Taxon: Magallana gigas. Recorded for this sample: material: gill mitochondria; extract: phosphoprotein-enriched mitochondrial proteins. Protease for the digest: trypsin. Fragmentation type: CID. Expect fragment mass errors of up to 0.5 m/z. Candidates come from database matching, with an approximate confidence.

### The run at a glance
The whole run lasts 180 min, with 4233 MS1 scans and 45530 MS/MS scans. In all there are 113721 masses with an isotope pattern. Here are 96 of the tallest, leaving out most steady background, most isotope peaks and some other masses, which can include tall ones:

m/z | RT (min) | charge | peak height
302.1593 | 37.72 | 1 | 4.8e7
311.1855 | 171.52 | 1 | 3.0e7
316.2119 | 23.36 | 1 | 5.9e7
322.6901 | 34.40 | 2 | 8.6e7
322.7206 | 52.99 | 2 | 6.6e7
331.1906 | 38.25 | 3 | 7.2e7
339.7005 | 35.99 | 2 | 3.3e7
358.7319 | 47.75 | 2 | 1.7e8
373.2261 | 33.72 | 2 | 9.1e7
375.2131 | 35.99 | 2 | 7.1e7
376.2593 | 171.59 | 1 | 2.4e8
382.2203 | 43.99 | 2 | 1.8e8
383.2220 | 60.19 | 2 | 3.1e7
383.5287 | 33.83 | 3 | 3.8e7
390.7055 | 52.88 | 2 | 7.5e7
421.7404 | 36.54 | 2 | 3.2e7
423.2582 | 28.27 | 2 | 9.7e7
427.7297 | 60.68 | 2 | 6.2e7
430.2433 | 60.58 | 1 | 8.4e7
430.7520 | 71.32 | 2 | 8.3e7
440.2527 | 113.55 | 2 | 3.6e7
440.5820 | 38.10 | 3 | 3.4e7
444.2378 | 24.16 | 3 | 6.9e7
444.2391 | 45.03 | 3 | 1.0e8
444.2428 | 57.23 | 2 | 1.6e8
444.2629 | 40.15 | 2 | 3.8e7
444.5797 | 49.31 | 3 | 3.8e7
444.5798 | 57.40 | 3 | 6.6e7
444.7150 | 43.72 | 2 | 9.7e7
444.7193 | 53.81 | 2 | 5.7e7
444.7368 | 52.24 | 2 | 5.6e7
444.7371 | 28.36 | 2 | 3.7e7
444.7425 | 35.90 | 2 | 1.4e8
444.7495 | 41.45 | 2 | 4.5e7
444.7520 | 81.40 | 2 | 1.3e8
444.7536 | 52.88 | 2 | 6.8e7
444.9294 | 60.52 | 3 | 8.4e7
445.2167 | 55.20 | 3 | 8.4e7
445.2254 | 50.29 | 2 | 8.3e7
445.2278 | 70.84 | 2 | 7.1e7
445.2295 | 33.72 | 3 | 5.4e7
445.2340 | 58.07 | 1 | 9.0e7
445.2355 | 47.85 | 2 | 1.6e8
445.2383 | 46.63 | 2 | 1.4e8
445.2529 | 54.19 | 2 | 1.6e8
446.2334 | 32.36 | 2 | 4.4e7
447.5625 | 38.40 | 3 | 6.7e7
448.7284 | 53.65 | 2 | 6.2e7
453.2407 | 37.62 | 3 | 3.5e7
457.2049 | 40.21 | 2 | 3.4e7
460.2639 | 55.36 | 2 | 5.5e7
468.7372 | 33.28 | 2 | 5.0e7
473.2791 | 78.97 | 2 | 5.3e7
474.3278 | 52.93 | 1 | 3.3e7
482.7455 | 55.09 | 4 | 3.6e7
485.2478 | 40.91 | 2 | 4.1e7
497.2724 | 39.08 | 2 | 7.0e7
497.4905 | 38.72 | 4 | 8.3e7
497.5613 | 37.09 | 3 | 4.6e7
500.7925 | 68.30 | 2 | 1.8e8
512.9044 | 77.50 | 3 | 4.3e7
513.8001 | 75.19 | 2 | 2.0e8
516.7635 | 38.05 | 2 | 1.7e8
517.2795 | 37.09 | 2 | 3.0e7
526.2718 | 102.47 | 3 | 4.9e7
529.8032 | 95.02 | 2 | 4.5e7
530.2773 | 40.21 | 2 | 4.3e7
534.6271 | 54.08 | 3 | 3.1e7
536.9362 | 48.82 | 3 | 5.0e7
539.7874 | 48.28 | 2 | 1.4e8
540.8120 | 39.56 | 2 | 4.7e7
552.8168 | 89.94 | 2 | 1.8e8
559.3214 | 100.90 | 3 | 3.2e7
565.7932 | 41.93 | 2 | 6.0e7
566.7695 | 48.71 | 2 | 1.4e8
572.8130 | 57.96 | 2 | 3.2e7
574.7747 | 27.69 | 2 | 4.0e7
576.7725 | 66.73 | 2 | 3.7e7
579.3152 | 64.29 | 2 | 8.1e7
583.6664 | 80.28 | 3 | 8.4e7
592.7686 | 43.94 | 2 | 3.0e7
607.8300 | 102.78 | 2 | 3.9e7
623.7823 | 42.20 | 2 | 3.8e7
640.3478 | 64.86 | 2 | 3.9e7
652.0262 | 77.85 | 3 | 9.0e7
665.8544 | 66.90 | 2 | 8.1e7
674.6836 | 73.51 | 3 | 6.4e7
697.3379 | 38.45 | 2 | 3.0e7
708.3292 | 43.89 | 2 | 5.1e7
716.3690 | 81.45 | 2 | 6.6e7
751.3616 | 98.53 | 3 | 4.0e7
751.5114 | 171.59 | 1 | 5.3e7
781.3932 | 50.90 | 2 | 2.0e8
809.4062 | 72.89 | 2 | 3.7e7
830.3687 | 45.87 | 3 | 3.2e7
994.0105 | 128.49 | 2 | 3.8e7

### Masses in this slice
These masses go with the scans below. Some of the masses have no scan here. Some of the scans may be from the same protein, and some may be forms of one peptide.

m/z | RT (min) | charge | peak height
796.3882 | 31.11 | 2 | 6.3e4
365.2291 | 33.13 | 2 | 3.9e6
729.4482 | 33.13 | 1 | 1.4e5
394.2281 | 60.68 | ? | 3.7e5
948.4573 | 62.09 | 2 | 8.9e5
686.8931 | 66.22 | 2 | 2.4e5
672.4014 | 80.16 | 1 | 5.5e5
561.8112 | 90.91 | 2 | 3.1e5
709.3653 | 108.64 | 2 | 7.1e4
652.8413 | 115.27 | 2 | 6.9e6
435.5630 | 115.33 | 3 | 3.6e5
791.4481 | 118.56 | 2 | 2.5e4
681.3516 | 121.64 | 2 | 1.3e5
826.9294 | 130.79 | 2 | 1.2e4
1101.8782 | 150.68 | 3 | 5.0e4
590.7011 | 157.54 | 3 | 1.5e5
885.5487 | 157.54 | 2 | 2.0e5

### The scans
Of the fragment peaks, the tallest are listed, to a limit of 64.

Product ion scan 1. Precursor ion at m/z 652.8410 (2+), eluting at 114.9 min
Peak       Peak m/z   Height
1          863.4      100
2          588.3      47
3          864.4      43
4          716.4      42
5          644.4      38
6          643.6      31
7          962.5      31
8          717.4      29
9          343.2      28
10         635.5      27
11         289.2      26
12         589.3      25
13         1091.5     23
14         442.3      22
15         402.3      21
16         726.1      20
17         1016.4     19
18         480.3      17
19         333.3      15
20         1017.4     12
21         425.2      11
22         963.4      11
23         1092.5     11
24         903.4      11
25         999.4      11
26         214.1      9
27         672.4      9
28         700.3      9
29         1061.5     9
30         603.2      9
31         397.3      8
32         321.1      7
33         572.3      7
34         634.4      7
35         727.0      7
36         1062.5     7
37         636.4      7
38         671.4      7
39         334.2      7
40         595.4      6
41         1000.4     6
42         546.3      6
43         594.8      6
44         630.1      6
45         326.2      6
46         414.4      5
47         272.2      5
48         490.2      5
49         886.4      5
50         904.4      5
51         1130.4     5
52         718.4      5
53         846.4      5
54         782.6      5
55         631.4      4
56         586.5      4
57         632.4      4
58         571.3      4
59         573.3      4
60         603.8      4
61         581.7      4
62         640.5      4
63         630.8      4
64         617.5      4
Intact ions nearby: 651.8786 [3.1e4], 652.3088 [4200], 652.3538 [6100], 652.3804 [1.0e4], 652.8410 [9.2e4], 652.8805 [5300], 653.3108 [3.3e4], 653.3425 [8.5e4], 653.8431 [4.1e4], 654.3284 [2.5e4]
Assignment: VNEVFQWLNR (confidence 99%)
From: ATP synthase subunit f, mitochondrial (A0A8W8NDX9, Magallana gigas)
Ions assigned:
* 214.1 = b2
* 272.2 = y2-NH3
* 289.2 = y2
* 326.2 = b3-NH3
* 343.2 = b3
* 402.3 = y3
* 425.2 = b4-NH3
* 442.3 = b4
* 546.3 = y8 2+
* 572.3 = b5-NH3
* 588.3 = y4
* 589.3 = b5
* 603.2 = y9 2+
* 643.6 = precursor-H2O 2+
* 700.3 = b6-NH3
* 716.4 = y5
* 717.4 = b6
* 718.4 = b6 13C
* 846.4 = y6-NH3
* 863.4 = y6
* 864.4 = y6 13C
* 886.4 = b7-NH3
* 903.4 = b7
* 904.4 = b7 13C
* 962.5 = y7
* 963.4 = y7 13C
* 999.4 = b8-NH3
* 1000.4 = b8-NH3 13C
* 1016.4 = b8
* 1017.4 = b8 13C
* 1091.5 = y8
* 1092.5 = y8 13C
* 1130.4 = b9

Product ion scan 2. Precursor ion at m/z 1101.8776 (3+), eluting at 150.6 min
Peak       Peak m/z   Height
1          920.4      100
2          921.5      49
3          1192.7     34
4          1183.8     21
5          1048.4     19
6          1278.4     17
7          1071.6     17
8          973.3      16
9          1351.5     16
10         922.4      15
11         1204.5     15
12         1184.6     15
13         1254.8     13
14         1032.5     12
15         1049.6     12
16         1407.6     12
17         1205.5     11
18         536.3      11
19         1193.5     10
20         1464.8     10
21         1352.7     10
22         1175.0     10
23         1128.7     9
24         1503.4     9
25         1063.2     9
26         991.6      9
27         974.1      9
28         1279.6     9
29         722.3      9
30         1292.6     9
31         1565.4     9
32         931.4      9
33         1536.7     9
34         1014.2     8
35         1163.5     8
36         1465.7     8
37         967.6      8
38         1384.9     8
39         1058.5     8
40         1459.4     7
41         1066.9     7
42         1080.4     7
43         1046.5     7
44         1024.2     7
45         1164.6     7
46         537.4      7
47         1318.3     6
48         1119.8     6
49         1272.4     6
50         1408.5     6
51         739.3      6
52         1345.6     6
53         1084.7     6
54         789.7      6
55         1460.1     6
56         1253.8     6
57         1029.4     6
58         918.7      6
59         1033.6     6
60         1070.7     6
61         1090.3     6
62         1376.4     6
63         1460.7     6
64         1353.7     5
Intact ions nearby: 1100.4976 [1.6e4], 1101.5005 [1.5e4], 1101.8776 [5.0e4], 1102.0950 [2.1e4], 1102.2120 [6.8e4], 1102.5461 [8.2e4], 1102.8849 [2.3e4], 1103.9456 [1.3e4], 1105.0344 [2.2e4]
Assignment: LWSPGQKPPLLQSYTAEEDDGAPTSVDFVR (confidence 99%)
From: Striatin N-terminal domain-containing protein (A0A8W8IDX7, Magallana gigas)
Ions assigned:
* 536.3 = y4
* 722.3 = y6
* 920.4 = y8
* 921.5 = y8 13C
* 991.6 = y9 or b9
* 1048.4 = y10
* 1049.6 = y10 13C
* 1128.7 = b20 2+
* 1163.5 = y11
* 1164.6 = y11 13C
* 1192.7 = b22 2+
* 1278.4 = y12
* 1279.6 = y12 13C
* 1318.3 = y24 2+
* 1345.6 = b12
* 1384.9 = b26 2+
* 1407.6 = y13
* 1408.5 = y13 13C
* 1459.4 = y27 2+
* 1536.7 = y14
* 1565.4 = b29 2+

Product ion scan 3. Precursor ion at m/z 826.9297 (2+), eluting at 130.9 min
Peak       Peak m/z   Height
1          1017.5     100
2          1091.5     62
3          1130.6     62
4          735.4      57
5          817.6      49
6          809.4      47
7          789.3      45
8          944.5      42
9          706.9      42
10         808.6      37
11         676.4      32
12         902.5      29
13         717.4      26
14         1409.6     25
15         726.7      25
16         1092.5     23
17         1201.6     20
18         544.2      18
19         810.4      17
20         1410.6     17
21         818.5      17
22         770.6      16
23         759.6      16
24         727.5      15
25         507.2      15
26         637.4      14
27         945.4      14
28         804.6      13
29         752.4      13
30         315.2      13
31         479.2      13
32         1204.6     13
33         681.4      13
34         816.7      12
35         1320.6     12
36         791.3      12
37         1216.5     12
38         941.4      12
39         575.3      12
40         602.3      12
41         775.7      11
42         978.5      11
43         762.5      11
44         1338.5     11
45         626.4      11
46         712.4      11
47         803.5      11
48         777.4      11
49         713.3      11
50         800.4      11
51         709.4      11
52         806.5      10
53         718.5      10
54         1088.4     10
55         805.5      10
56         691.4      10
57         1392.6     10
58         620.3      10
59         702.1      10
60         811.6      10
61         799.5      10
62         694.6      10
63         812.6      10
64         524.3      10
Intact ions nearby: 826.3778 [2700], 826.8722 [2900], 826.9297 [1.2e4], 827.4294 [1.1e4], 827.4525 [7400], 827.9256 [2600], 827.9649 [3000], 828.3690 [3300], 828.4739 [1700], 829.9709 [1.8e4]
Assignment: AEFTLFNLDSTVAPK (confidence 99%)
From: MAM and LDL-receptor class A domain-containing protein 1 (CGI_10025870, K1QQ94, Magallana gigas)
Ions assigned:
* 315.2 = y3
* 544.2 = b5-H2O
* 602.3 = y6
* 681.4 = a6
* 691.4 = b6-H2O
* 709.4 = b6
* 717.4 = y7
* 718.5 = y7 13C
* 817.6 = precursor-H2O 2+
* 944.5 = y9
* 945.4 = y9 13C
* 1091.5 = y10
* 1092.5 = y10 13C
* 1204.6 = y11
* 1320.6 = b12-H2O
* 1338.5 = b12
* 1392.6 = b13-NH3
* 1409.6 = b13
* 1410.6 = b13 13C

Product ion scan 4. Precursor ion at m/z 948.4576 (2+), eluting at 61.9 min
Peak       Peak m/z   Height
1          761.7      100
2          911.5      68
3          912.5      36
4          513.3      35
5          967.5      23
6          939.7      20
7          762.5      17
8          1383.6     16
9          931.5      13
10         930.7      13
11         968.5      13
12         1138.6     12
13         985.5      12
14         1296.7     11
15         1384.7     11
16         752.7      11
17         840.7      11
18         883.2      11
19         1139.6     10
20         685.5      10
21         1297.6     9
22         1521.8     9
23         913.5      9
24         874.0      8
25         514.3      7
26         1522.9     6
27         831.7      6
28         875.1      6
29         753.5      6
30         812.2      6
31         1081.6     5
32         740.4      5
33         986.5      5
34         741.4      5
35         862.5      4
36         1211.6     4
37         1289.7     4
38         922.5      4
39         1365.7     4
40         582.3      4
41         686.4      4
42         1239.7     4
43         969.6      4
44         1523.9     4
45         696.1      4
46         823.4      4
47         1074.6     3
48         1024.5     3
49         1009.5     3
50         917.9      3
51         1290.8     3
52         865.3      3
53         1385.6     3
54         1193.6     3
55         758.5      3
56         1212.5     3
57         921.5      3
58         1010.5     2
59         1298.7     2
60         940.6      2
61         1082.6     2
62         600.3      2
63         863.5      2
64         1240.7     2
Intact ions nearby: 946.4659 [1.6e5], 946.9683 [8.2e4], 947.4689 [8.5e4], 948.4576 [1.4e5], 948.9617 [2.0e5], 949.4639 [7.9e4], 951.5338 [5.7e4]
Assignment: SEGTPQGTGGLPEGDPQRI (confidence 99%)
From: Synaptophysin (CGI_10015678, K1RPP1, Magallana gigas)
Ions assigned:
* 513.3 = y4
* 514.3 = y4 13C
* 582.3 = b6-H2O
* 600.3 = b6
* 685.5 = y6
* 686.4 = y6 13C
* 740.4 = b8-H2O
* 761.7 = y15 2+
* 840.7 = y17 2+
* 883.2 = b18 2+
* 911.5 = y8
* 912.5 = y8 13C
* 939.7 = precursor-H2O 2+
* 967.5 = b11-H2O
* 985.5 = b11
* 986.5 = b11 13C
* 1024.5 = y9
* 1081.6 = y10
* 1138.6 = y11
* 1139.6 = y11 13C
* 1193.6 = b13-H2O
* 1211.6 = b13
* 1212.5 = b13 13C
* 1239.7 = y12
* 1240.7 = y12 13C
* 1296.7 = y13
* 1297.6 = y13 13C
* 1365.7 = b15-H2O
* 1383.6 = b15
* 1384.7 = b15 13C
* 1521.8 = y15
* 1522.9 = y15 13C

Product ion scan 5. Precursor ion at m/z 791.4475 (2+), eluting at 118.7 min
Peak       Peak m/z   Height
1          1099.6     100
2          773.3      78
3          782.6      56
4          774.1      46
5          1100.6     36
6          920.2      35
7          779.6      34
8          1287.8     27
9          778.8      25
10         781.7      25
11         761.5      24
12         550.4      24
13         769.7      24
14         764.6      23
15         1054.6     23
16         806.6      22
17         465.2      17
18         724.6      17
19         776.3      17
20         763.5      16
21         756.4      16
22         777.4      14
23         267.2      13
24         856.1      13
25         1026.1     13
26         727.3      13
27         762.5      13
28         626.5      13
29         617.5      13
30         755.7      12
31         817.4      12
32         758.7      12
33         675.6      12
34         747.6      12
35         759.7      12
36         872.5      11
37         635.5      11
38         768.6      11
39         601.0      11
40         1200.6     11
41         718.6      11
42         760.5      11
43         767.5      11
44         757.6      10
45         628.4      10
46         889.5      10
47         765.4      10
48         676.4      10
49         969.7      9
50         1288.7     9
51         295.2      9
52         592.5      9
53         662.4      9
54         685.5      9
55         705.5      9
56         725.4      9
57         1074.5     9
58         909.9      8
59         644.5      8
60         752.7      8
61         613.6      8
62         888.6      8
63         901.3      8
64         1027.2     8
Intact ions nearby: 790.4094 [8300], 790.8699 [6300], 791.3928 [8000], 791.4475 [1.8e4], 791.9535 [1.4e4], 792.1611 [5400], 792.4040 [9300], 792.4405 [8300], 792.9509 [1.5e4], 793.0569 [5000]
Assignment: FFSTPLQSSTLLLK (confidence 90%)
From: Rap-GAP domain-containing protein (A0A8W8IBU8, Magallana gigas)
Ions assigned:
* 267.2 = a2
* 295.2 = b2
* 465.2 = b4-H2O
* 550.4 = y10 2+
* 601.0 = y11 2+
* 644.5 = y12 2+
* 761.5 = y7
* 762.5 = y7 13C
* 782.6 = precursor-H2O 2+
* 872.5 = y8-NH3
* 889.5 = y8
* 1099.6 = y10
* 1100.6 = y10 13C
* 1200.6 = y11
* 1287.8 = y12
* 1288.7 = y12 13C

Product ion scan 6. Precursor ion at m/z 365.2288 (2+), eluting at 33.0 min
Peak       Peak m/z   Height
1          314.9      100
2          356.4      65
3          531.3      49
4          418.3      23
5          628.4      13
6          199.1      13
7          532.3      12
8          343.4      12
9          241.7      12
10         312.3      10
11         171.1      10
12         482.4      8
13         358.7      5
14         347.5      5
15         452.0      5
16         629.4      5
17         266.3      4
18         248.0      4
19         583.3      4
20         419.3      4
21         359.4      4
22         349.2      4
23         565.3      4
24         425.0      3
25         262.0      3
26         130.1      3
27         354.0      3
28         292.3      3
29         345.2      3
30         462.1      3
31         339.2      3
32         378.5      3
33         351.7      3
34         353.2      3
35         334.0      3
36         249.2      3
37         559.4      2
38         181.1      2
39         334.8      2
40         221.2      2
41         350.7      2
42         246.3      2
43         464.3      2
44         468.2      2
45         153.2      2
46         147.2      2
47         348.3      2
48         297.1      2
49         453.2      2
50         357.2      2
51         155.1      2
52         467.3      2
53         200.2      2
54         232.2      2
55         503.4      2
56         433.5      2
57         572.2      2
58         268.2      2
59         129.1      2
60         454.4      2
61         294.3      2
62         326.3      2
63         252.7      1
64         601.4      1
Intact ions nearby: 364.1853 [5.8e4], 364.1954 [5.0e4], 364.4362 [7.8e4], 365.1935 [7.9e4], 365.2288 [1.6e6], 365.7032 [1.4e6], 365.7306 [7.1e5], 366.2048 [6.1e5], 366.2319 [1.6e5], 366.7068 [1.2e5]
Assignment: TPLGLTK (confidence 98%)
From: Essential MCU regulator, mitochondrial (A0A8W8KPV1, Magallana gigas)
Ions assigned:
* 130.1 = y1-NH3
* 147.2 = y1
* 171.1 = a2
* 181.1 = b2-H2O
* 199.1 = b2
* 248.0 = y2
* 312.3 = b3
* 314.9 = y6 2+
* 356.4 = precursor-H2O 2+
* 418.3 = y4
* 419.3 = y4 13C
* 464.3 = b5-H2O
* 482.4 = b5
* 531.3 = y5
* 532.3 = y5 13C
* 565.3 = b6-H2O
* 583.3 = b6
* 628.4 = y6
* 629.4 = y6 13C

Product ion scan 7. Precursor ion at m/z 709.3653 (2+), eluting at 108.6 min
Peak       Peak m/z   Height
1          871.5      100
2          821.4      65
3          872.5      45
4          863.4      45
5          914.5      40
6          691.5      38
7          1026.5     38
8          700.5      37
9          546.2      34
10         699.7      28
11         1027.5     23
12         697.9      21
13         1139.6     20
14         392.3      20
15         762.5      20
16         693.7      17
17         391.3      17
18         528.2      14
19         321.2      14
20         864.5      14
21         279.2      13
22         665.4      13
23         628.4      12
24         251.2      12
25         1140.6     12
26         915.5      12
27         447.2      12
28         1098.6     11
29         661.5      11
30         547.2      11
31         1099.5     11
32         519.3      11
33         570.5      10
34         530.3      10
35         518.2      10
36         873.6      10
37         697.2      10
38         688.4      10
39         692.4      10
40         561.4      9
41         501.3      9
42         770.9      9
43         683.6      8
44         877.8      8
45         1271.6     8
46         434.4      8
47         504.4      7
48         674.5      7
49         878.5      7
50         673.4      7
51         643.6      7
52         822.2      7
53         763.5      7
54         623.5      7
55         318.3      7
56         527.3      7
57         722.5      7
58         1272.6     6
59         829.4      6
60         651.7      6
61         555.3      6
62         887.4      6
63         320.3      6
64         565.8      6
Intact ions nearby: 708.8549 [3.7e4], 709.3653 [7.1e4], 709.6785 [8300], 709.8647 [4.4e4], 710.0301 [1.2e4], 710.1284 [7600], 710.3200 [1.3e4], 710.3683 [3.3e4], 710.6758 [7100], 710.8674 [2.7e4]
Assignment: MFLYTTC(+57.02)LLQK (confidence 99%)
From: Cytochrome P450 2D14 (CGI_10014162, K1Q9W0, Magallana gigas)
Ions assigned:
* 251.2 = a2
* 279.2 = b2
* 392.3 = b3
* 501.3 = y4
* 527.3 = a4
* 555.3 = b4
* 561.4 = y9-H2O 2+
* 570.5 = y9 2+
* 661.5 = y5
* 700.5 = precursor-H2O 2+
* 762.5 = y6
* 763.5 = y6 13C
* 863.4 = y7
* 864.5 = y7 13C
* 1026.5 = y8
* 1027.5 = y8 13C
* 1139.6 = y9
* 1140.6 = y9 13C
* 1271.6 = b10
* 1272.6 = b10 13C

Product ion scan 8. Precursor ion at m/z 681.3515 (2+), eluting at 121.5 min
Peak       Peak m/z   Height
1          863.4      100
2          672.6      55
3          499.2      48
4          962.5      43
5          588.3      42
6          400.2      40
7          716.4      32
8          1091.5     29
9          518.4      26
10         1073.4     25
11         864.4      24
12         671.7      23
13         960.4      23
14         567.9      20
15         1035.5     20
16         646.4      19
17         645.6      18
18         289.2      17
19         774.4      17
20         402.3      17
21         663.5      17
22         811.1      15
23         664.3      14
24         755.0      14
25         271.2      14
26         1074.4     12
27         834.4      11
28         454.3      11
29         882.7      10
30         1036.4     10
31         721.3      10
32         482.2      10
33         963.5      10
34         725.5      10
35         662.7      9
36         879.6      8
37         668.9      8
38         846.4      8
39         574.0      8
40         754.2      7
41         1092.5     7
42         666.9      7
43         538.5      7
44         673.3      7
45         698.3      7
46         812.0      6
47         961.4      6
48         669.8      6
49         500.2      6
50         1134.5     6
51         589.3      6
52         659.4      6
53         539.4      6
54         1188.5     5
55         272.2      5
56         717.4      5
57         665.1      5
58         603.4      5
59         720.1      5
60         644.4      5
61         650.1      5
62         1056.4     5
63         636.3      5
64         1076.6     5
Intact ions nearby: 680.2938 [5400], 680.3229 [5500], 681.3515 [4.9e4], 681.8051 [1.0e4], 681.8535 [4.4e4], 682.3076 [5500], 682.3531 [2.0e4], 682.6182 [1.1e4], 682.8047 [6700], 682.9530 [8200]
Relative to scan 1, the neutral mass is about 57.02 Da heavier. Recurring here: that scan's y2, y3, y4, y5, y6, y7, y8 and y9 2+. Moved by the same mass: that scan's b3 to 400.2, b4 to 499.2, b5 to 646.4, b6 to 774.4, b7 to 960.4.
Assignment: (+57.02)-VNEVFQWLNR (confidence 90%)
From: ATP synthase subunit f, mitochondrial (A0A8W8NDX9, Magallana gigas)
Ions assigned:
* 271.2 = b2 or y2-H2O
* 289.2 = y2
* 400.2 = b3
* 402.3 = y3
* 482.2 = b4-NH3
* 499.2 = b4
* 500.2 = b4 13C
* 588.3 = y4
* 589.3 = y4 13C
* 603.4 = y9 2+
* 646.4 = b5
* 672.6 = precursor-H2O 2+
* 698.3 = y5-H2O
* 716.4 = y5
* 717.4 = y5 13C
* 774.4 = b6
* 846.4 = y6-NH3
* 863.4 = y6
* 864.4 = y6 13C
* 960.4 = b7
* 961.4 = b7 13C
* 962.5 = y7
* 963.5 = y7 13C
* 1056.4 = b8-NH3
* 1073.4 = b8
* 1074.4 = b8 13C
* 1091.5 = y8
* 1092.5 = y8 13C
* 1188.5 = y9-NH3

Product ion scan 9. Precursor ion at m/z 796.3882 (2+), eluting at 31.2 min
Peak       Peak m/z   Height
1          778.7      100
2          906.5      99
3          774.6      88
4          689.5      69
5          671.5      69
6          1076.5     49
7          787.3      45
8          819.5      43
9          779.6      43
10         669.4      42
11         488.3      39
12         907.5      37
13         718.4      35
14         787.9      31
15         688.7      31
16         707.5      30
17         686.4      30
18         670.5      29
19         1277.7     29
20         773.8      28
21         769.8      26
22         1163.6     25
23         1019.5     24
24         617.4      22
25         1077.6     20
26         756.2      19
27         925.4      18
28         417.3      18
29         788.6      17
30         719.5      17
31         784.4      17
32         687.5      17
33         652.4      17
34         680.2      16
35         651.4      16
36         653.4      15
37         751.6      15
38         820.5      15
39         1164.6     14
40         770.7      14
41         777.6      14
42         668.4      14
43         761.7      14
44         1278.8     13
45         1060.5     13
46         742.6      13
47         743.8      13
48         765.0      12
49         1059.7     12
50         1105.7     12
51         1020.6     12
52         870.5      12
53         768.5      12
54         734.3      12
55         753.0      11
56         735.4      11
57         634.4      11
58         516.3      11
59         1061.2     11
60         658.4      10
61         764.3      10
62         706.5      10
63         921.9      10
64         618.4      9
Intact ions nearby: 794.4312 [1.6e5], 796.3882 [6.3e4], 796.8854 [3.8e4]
Assignment: TNVNSGLSTTEANQR (confidence 99%)
From: Calcium-transporting ATPase (A0A8W8KCJ5, Magallana gigas)
Ions assigned:
* 417.3 = y3
* 488.3 = y4
* 516.3 = b5
* 617.4 = y5
* 618.4 = y5 13C
* 658.4 = a7
* 668.4 = b7-H2O
* 669.4 = b7-NH3
* 686.4 = b7
* 687.5 = b7 13C
* 718.4 = y6
* 719.5 = y6 13C
* 787.3 = precursor-H2O 2+
* 819.5 = y7
* 820.5 = y7 13C
* 906.5 = y8
* 907.5 = y8 13C
* 1019.5 = y9
* 1020.6 = y9 13C
* 1076.5 = y10
* 1077.6 = y10 13C
* 1163.6 = y11
* 1164.6 = y11 13C
* 1277.7 = y12
* 1278.8 = y12 13C

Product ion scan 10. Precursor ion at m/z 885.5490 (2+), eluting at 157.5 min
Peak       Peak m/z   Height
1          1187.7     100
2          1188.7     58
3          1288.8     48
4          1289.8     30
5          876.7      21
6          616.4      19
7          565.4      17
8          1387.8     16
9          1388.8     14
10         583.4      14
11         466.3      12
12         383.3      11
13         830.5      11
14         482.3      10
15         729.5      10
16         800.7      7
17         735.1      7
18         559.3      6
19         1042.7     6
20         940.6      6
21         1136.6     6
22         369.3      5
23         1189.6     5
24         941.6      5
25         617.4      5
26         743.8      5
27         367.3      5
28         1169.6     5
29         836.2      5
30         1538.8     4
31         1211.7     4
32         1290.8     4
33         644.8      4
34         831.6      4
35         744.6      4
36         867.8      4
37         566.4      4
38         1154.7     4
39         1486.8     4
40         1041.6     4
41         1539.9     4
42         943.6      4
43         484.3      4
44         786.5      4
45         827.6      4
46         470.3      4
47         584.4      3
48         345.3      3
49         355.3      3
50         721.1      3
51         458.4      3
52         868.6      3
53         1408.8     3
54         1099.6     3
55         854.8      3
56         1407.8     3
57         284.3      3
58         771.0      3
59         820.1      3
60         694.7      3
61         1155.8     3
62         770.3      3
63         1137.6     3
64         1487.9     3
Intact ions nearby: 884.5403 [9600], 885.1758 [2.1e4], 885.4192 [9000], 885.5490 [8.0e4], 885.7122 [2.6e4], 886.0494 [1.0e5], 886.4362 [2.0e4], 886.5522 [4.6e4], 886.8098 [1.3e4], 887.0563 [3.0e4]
Assignment: VAIVVTPFLTLGTILGR (confidence 99%)
From: Essential MCU regulator, mitochondrial (A0A8W8KPV1, Magallana gigas)
Ions assigned:
* 284.3 = b3
* 345.3 = y3
* 355.3 = a4
* 383.3 = b4
* 458.4 = y4
* 482.3 = b5
* 559.3 = y5
* 565.4 = b6-H2O
* 583.4 = b6
* 584.4 = b6 13C
* 616.4 = y6
* 617.4 = y6 13C
* 729.5 = y7
* 800.7 = y15 2+
* 830.5 = y8
* 831.6 = y8 13C
* 876.7 = precursor-H2O 2+
* 940.6 = b9
* 943.6 = y9
* 1041.6 = b10
* 1154.7 = b11
* 1155.8 = b11 13C
* 1187.7 = y11
* 1188.7 = y11 13C
* 1211.7 = b12
* 1288.8 = y12
* 1289.8 = y12 13C
* 1387.8 = y13
* 1388.8 = y13 13C
* 1407.8 = b14-H2O
* 1486.8 = y14
* 1487.9 = y14 13C
* 1538.8 = b15
* 1539.9 = b15 13C

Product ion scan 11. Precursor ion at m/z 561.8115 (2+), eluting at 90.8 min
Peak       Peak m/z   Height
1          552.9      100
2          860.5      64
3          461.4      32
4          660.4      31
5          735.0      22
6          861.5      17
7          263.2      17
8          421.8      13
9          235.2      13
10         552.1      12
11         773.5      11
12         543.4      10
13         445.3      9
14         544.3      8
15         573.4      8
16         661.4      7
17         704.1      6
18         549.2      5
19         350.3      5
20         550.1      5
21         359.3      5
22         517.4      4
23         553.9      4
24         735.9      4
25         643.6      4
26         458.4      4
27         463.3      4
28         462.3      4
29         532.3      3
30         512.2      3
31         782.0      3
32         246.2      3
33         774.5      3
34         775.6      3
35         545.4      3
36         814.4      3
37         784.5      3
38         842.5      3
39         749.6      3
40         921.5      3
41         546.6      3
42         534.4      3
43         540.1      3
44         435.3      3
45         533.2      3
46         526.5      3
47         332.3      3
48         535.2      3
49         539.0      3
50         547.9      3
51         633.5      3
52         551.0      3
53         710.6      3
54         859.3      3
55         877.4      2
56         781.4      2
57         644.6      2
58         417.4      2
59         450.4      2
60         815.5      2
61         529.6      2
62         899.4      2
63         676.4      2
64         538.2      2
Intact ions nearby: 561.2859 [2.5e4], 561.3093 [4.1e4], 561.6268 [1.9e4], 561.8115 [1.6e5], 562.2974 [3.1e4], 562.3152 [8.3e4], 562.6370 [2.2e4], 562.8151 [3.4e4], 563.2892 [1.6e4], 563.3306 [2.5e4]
Assignment: VYSISDVIAR (confidence 99%)
From: leucine--tRNA ligase (A0A8W8K3Y4, Magallana gigas)
Ions assigned:
* 235.2 = a2
* 246.2 = y2
* 263.2 = b2
* 350.3 = b3
* 359.3 = y3
* 421.8 = y8-H2O 2+
* 435.3 = a4
* 445.3 = b4-H2O
* 458.4 = y4
* 463.3 = b4
* 532.3 = b5-H2O
* 552.9 = precursor-H2O 2+
* 573.4 = y5
* 660.4 = y6
* 661.4 = y6 13C
* 773.5 = y7
* 774.5 = y7 13C
* 842.5 = y8-H2O
* 860.5 = y8
* 861.5 = y8 13C
* 877.4 = b8

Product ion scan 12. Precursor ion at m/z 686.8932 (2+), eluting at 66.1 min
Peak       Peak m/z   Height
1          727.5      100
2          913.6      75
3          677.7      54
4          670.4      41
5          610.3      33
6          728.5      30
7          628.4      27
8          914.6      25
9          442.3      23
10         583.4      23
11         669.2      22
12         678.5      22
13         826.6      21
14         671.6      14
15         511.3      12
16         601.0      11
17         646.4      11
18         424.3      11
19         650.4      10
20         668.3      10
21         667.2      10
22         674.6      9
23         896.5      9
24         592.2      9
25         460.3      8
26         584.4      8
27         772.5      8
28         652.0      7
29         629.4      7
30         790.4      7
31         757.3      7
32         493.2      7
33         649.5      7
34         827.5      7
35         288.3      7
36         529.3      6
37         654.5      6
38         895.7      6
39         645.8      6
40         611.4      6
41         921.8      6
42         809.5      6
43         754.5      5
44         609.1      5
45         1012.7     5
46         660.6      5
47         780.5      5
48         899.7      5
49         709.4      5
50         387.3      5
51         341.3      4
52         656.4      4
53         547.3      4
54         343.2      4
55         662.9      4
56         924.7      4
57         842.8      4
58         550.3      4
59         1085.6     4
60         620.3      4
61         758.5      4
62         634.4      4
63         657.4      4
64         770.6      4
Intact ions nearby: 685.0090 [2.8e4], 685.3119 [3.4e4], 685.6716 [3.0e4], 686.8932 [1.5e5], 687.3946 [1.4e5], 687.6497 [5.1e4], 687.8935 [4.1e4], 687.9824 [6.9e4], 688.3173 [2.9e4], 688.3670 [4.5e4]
Assignment: TATSVSVGSPVVLR (confidence 99%)
From: Basement membrane-specific heparan sulfate proteoglycan core protein (CGI_10021792, K1R4A6, Magallana gigas)
Ions assigned:
* 288.3 = y2
* 343.2 = b4-H2O
* 387.3 = y3
* 442.3 = b5-H2O
* 460.3 = b5
* 529.3 = b6-H2O
* 547.3 = b6
* 583.4 = y5
* 584.4 = y5 13C
* 601.0 = y12 2+
* 628.4 = b7-H2O
* 629.4 = b7-H2O 13C
* 646.4 = b7
* 670.4 = y6
* 671.6 = y6 13C
* 677.7 = precursor-H2O 2+
* 709.4 = y7-H2O
* 727.5 = y7
* 728.5 = y7 13C
* 772.5 = b9-H2O
* 790.4 = b9
* 809.5 = y8-NH3
* 826.6 = y8
* 827.5 = y8 13C
* 895.7 = y9-H2O
* 896.5 = y9-NH3
* 913.6 = y9
* 914.6 = y9 13C
* 1012.7 = y10
* 1085.6 = b12

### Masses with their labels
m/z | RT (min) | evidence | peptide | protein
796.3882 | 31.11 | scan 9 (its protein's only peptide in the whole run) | TNVNSGLSTTEANQR | Calcium-transporting ATPase (A0A8W8KCJ5) (rests on one peptide)
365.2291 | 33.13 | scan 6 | TPLGLTK | Essential MCU regulator, mitochondrial (A0A8W8KPV1)
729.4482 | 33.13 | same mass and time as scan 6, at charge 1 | TPLGLTK | Essential MCU regulator, mitochondrial (A0A8W8KPV1)
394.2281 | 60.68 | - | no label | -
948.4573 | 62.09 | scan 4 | SEGTPQGTGGLPEGDPQRI | Synaptophysin (K1RPP1)
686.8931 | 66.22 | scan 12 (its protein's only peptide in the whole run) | TATSVSVGSPVVLR | Basement membrane-specific heparan sulfate proteoglycan core protein (K1R4A6) (rests on one peptide)
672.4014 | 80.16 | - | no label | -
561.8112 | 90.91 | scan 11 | VYSISDVIAR | leucine--tRNA ligase (A0A8W8K3Y4)
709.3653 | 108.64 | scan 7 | MFLYTTC(+57.02)LLQK | Cytochrome P450 2D14 (K1Q9W0)
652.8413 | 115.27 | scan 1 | VNEVFQWLNR | ATP synthase subunit f, mitochondrial (A0A8W8NDX9)
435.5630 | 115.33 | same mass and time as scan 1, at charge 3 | VNEVFQWLNR | ATP synthase subunit f, mitochondrial (A0A8W8NDX9)
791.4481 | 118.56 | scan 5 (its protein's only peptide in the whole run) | FFSTPLQSSTLLLK | Rap-GAP domain-containing protein (A0A8W8IBU8) (rests on one peptide)
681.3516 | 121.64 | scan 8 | (+57.02)-VNEVFQWLNR | ATP synthase subunit f, mitochondrial (A0A8W8NDX9)
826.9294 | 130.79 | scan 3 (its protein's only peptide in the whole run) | AEFTLFNLDSTVAPK | MAM and LDL-receptor class A domain-containing protein 1 (K1QQ94) (rests on one peptide)
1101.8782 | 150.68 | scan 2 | LWSPGQKPPLLQSYTAEEDDGAPTSVDFVR | Striatin N-terminal domain-containing protein (A0A8W8IDX7)
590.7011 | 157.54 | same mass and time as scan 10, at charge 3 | VAIVVTPFLTLGTILGR | Essential MCU regulator, mitochondrial (A0A8W8KPV1)
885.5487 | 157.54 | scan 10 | VAIVVTPFLTLGTILGR | Essential MCU regulator, mitochondrial (A0A8W8KPV1)

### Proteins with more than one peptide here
- Scans 6 and 10: 2 peptides of Essential MCU regulator, mitochondrial (A0A8W8KPV1, Magallana gigas). These scans cover residues 50-73 of its 92 residues.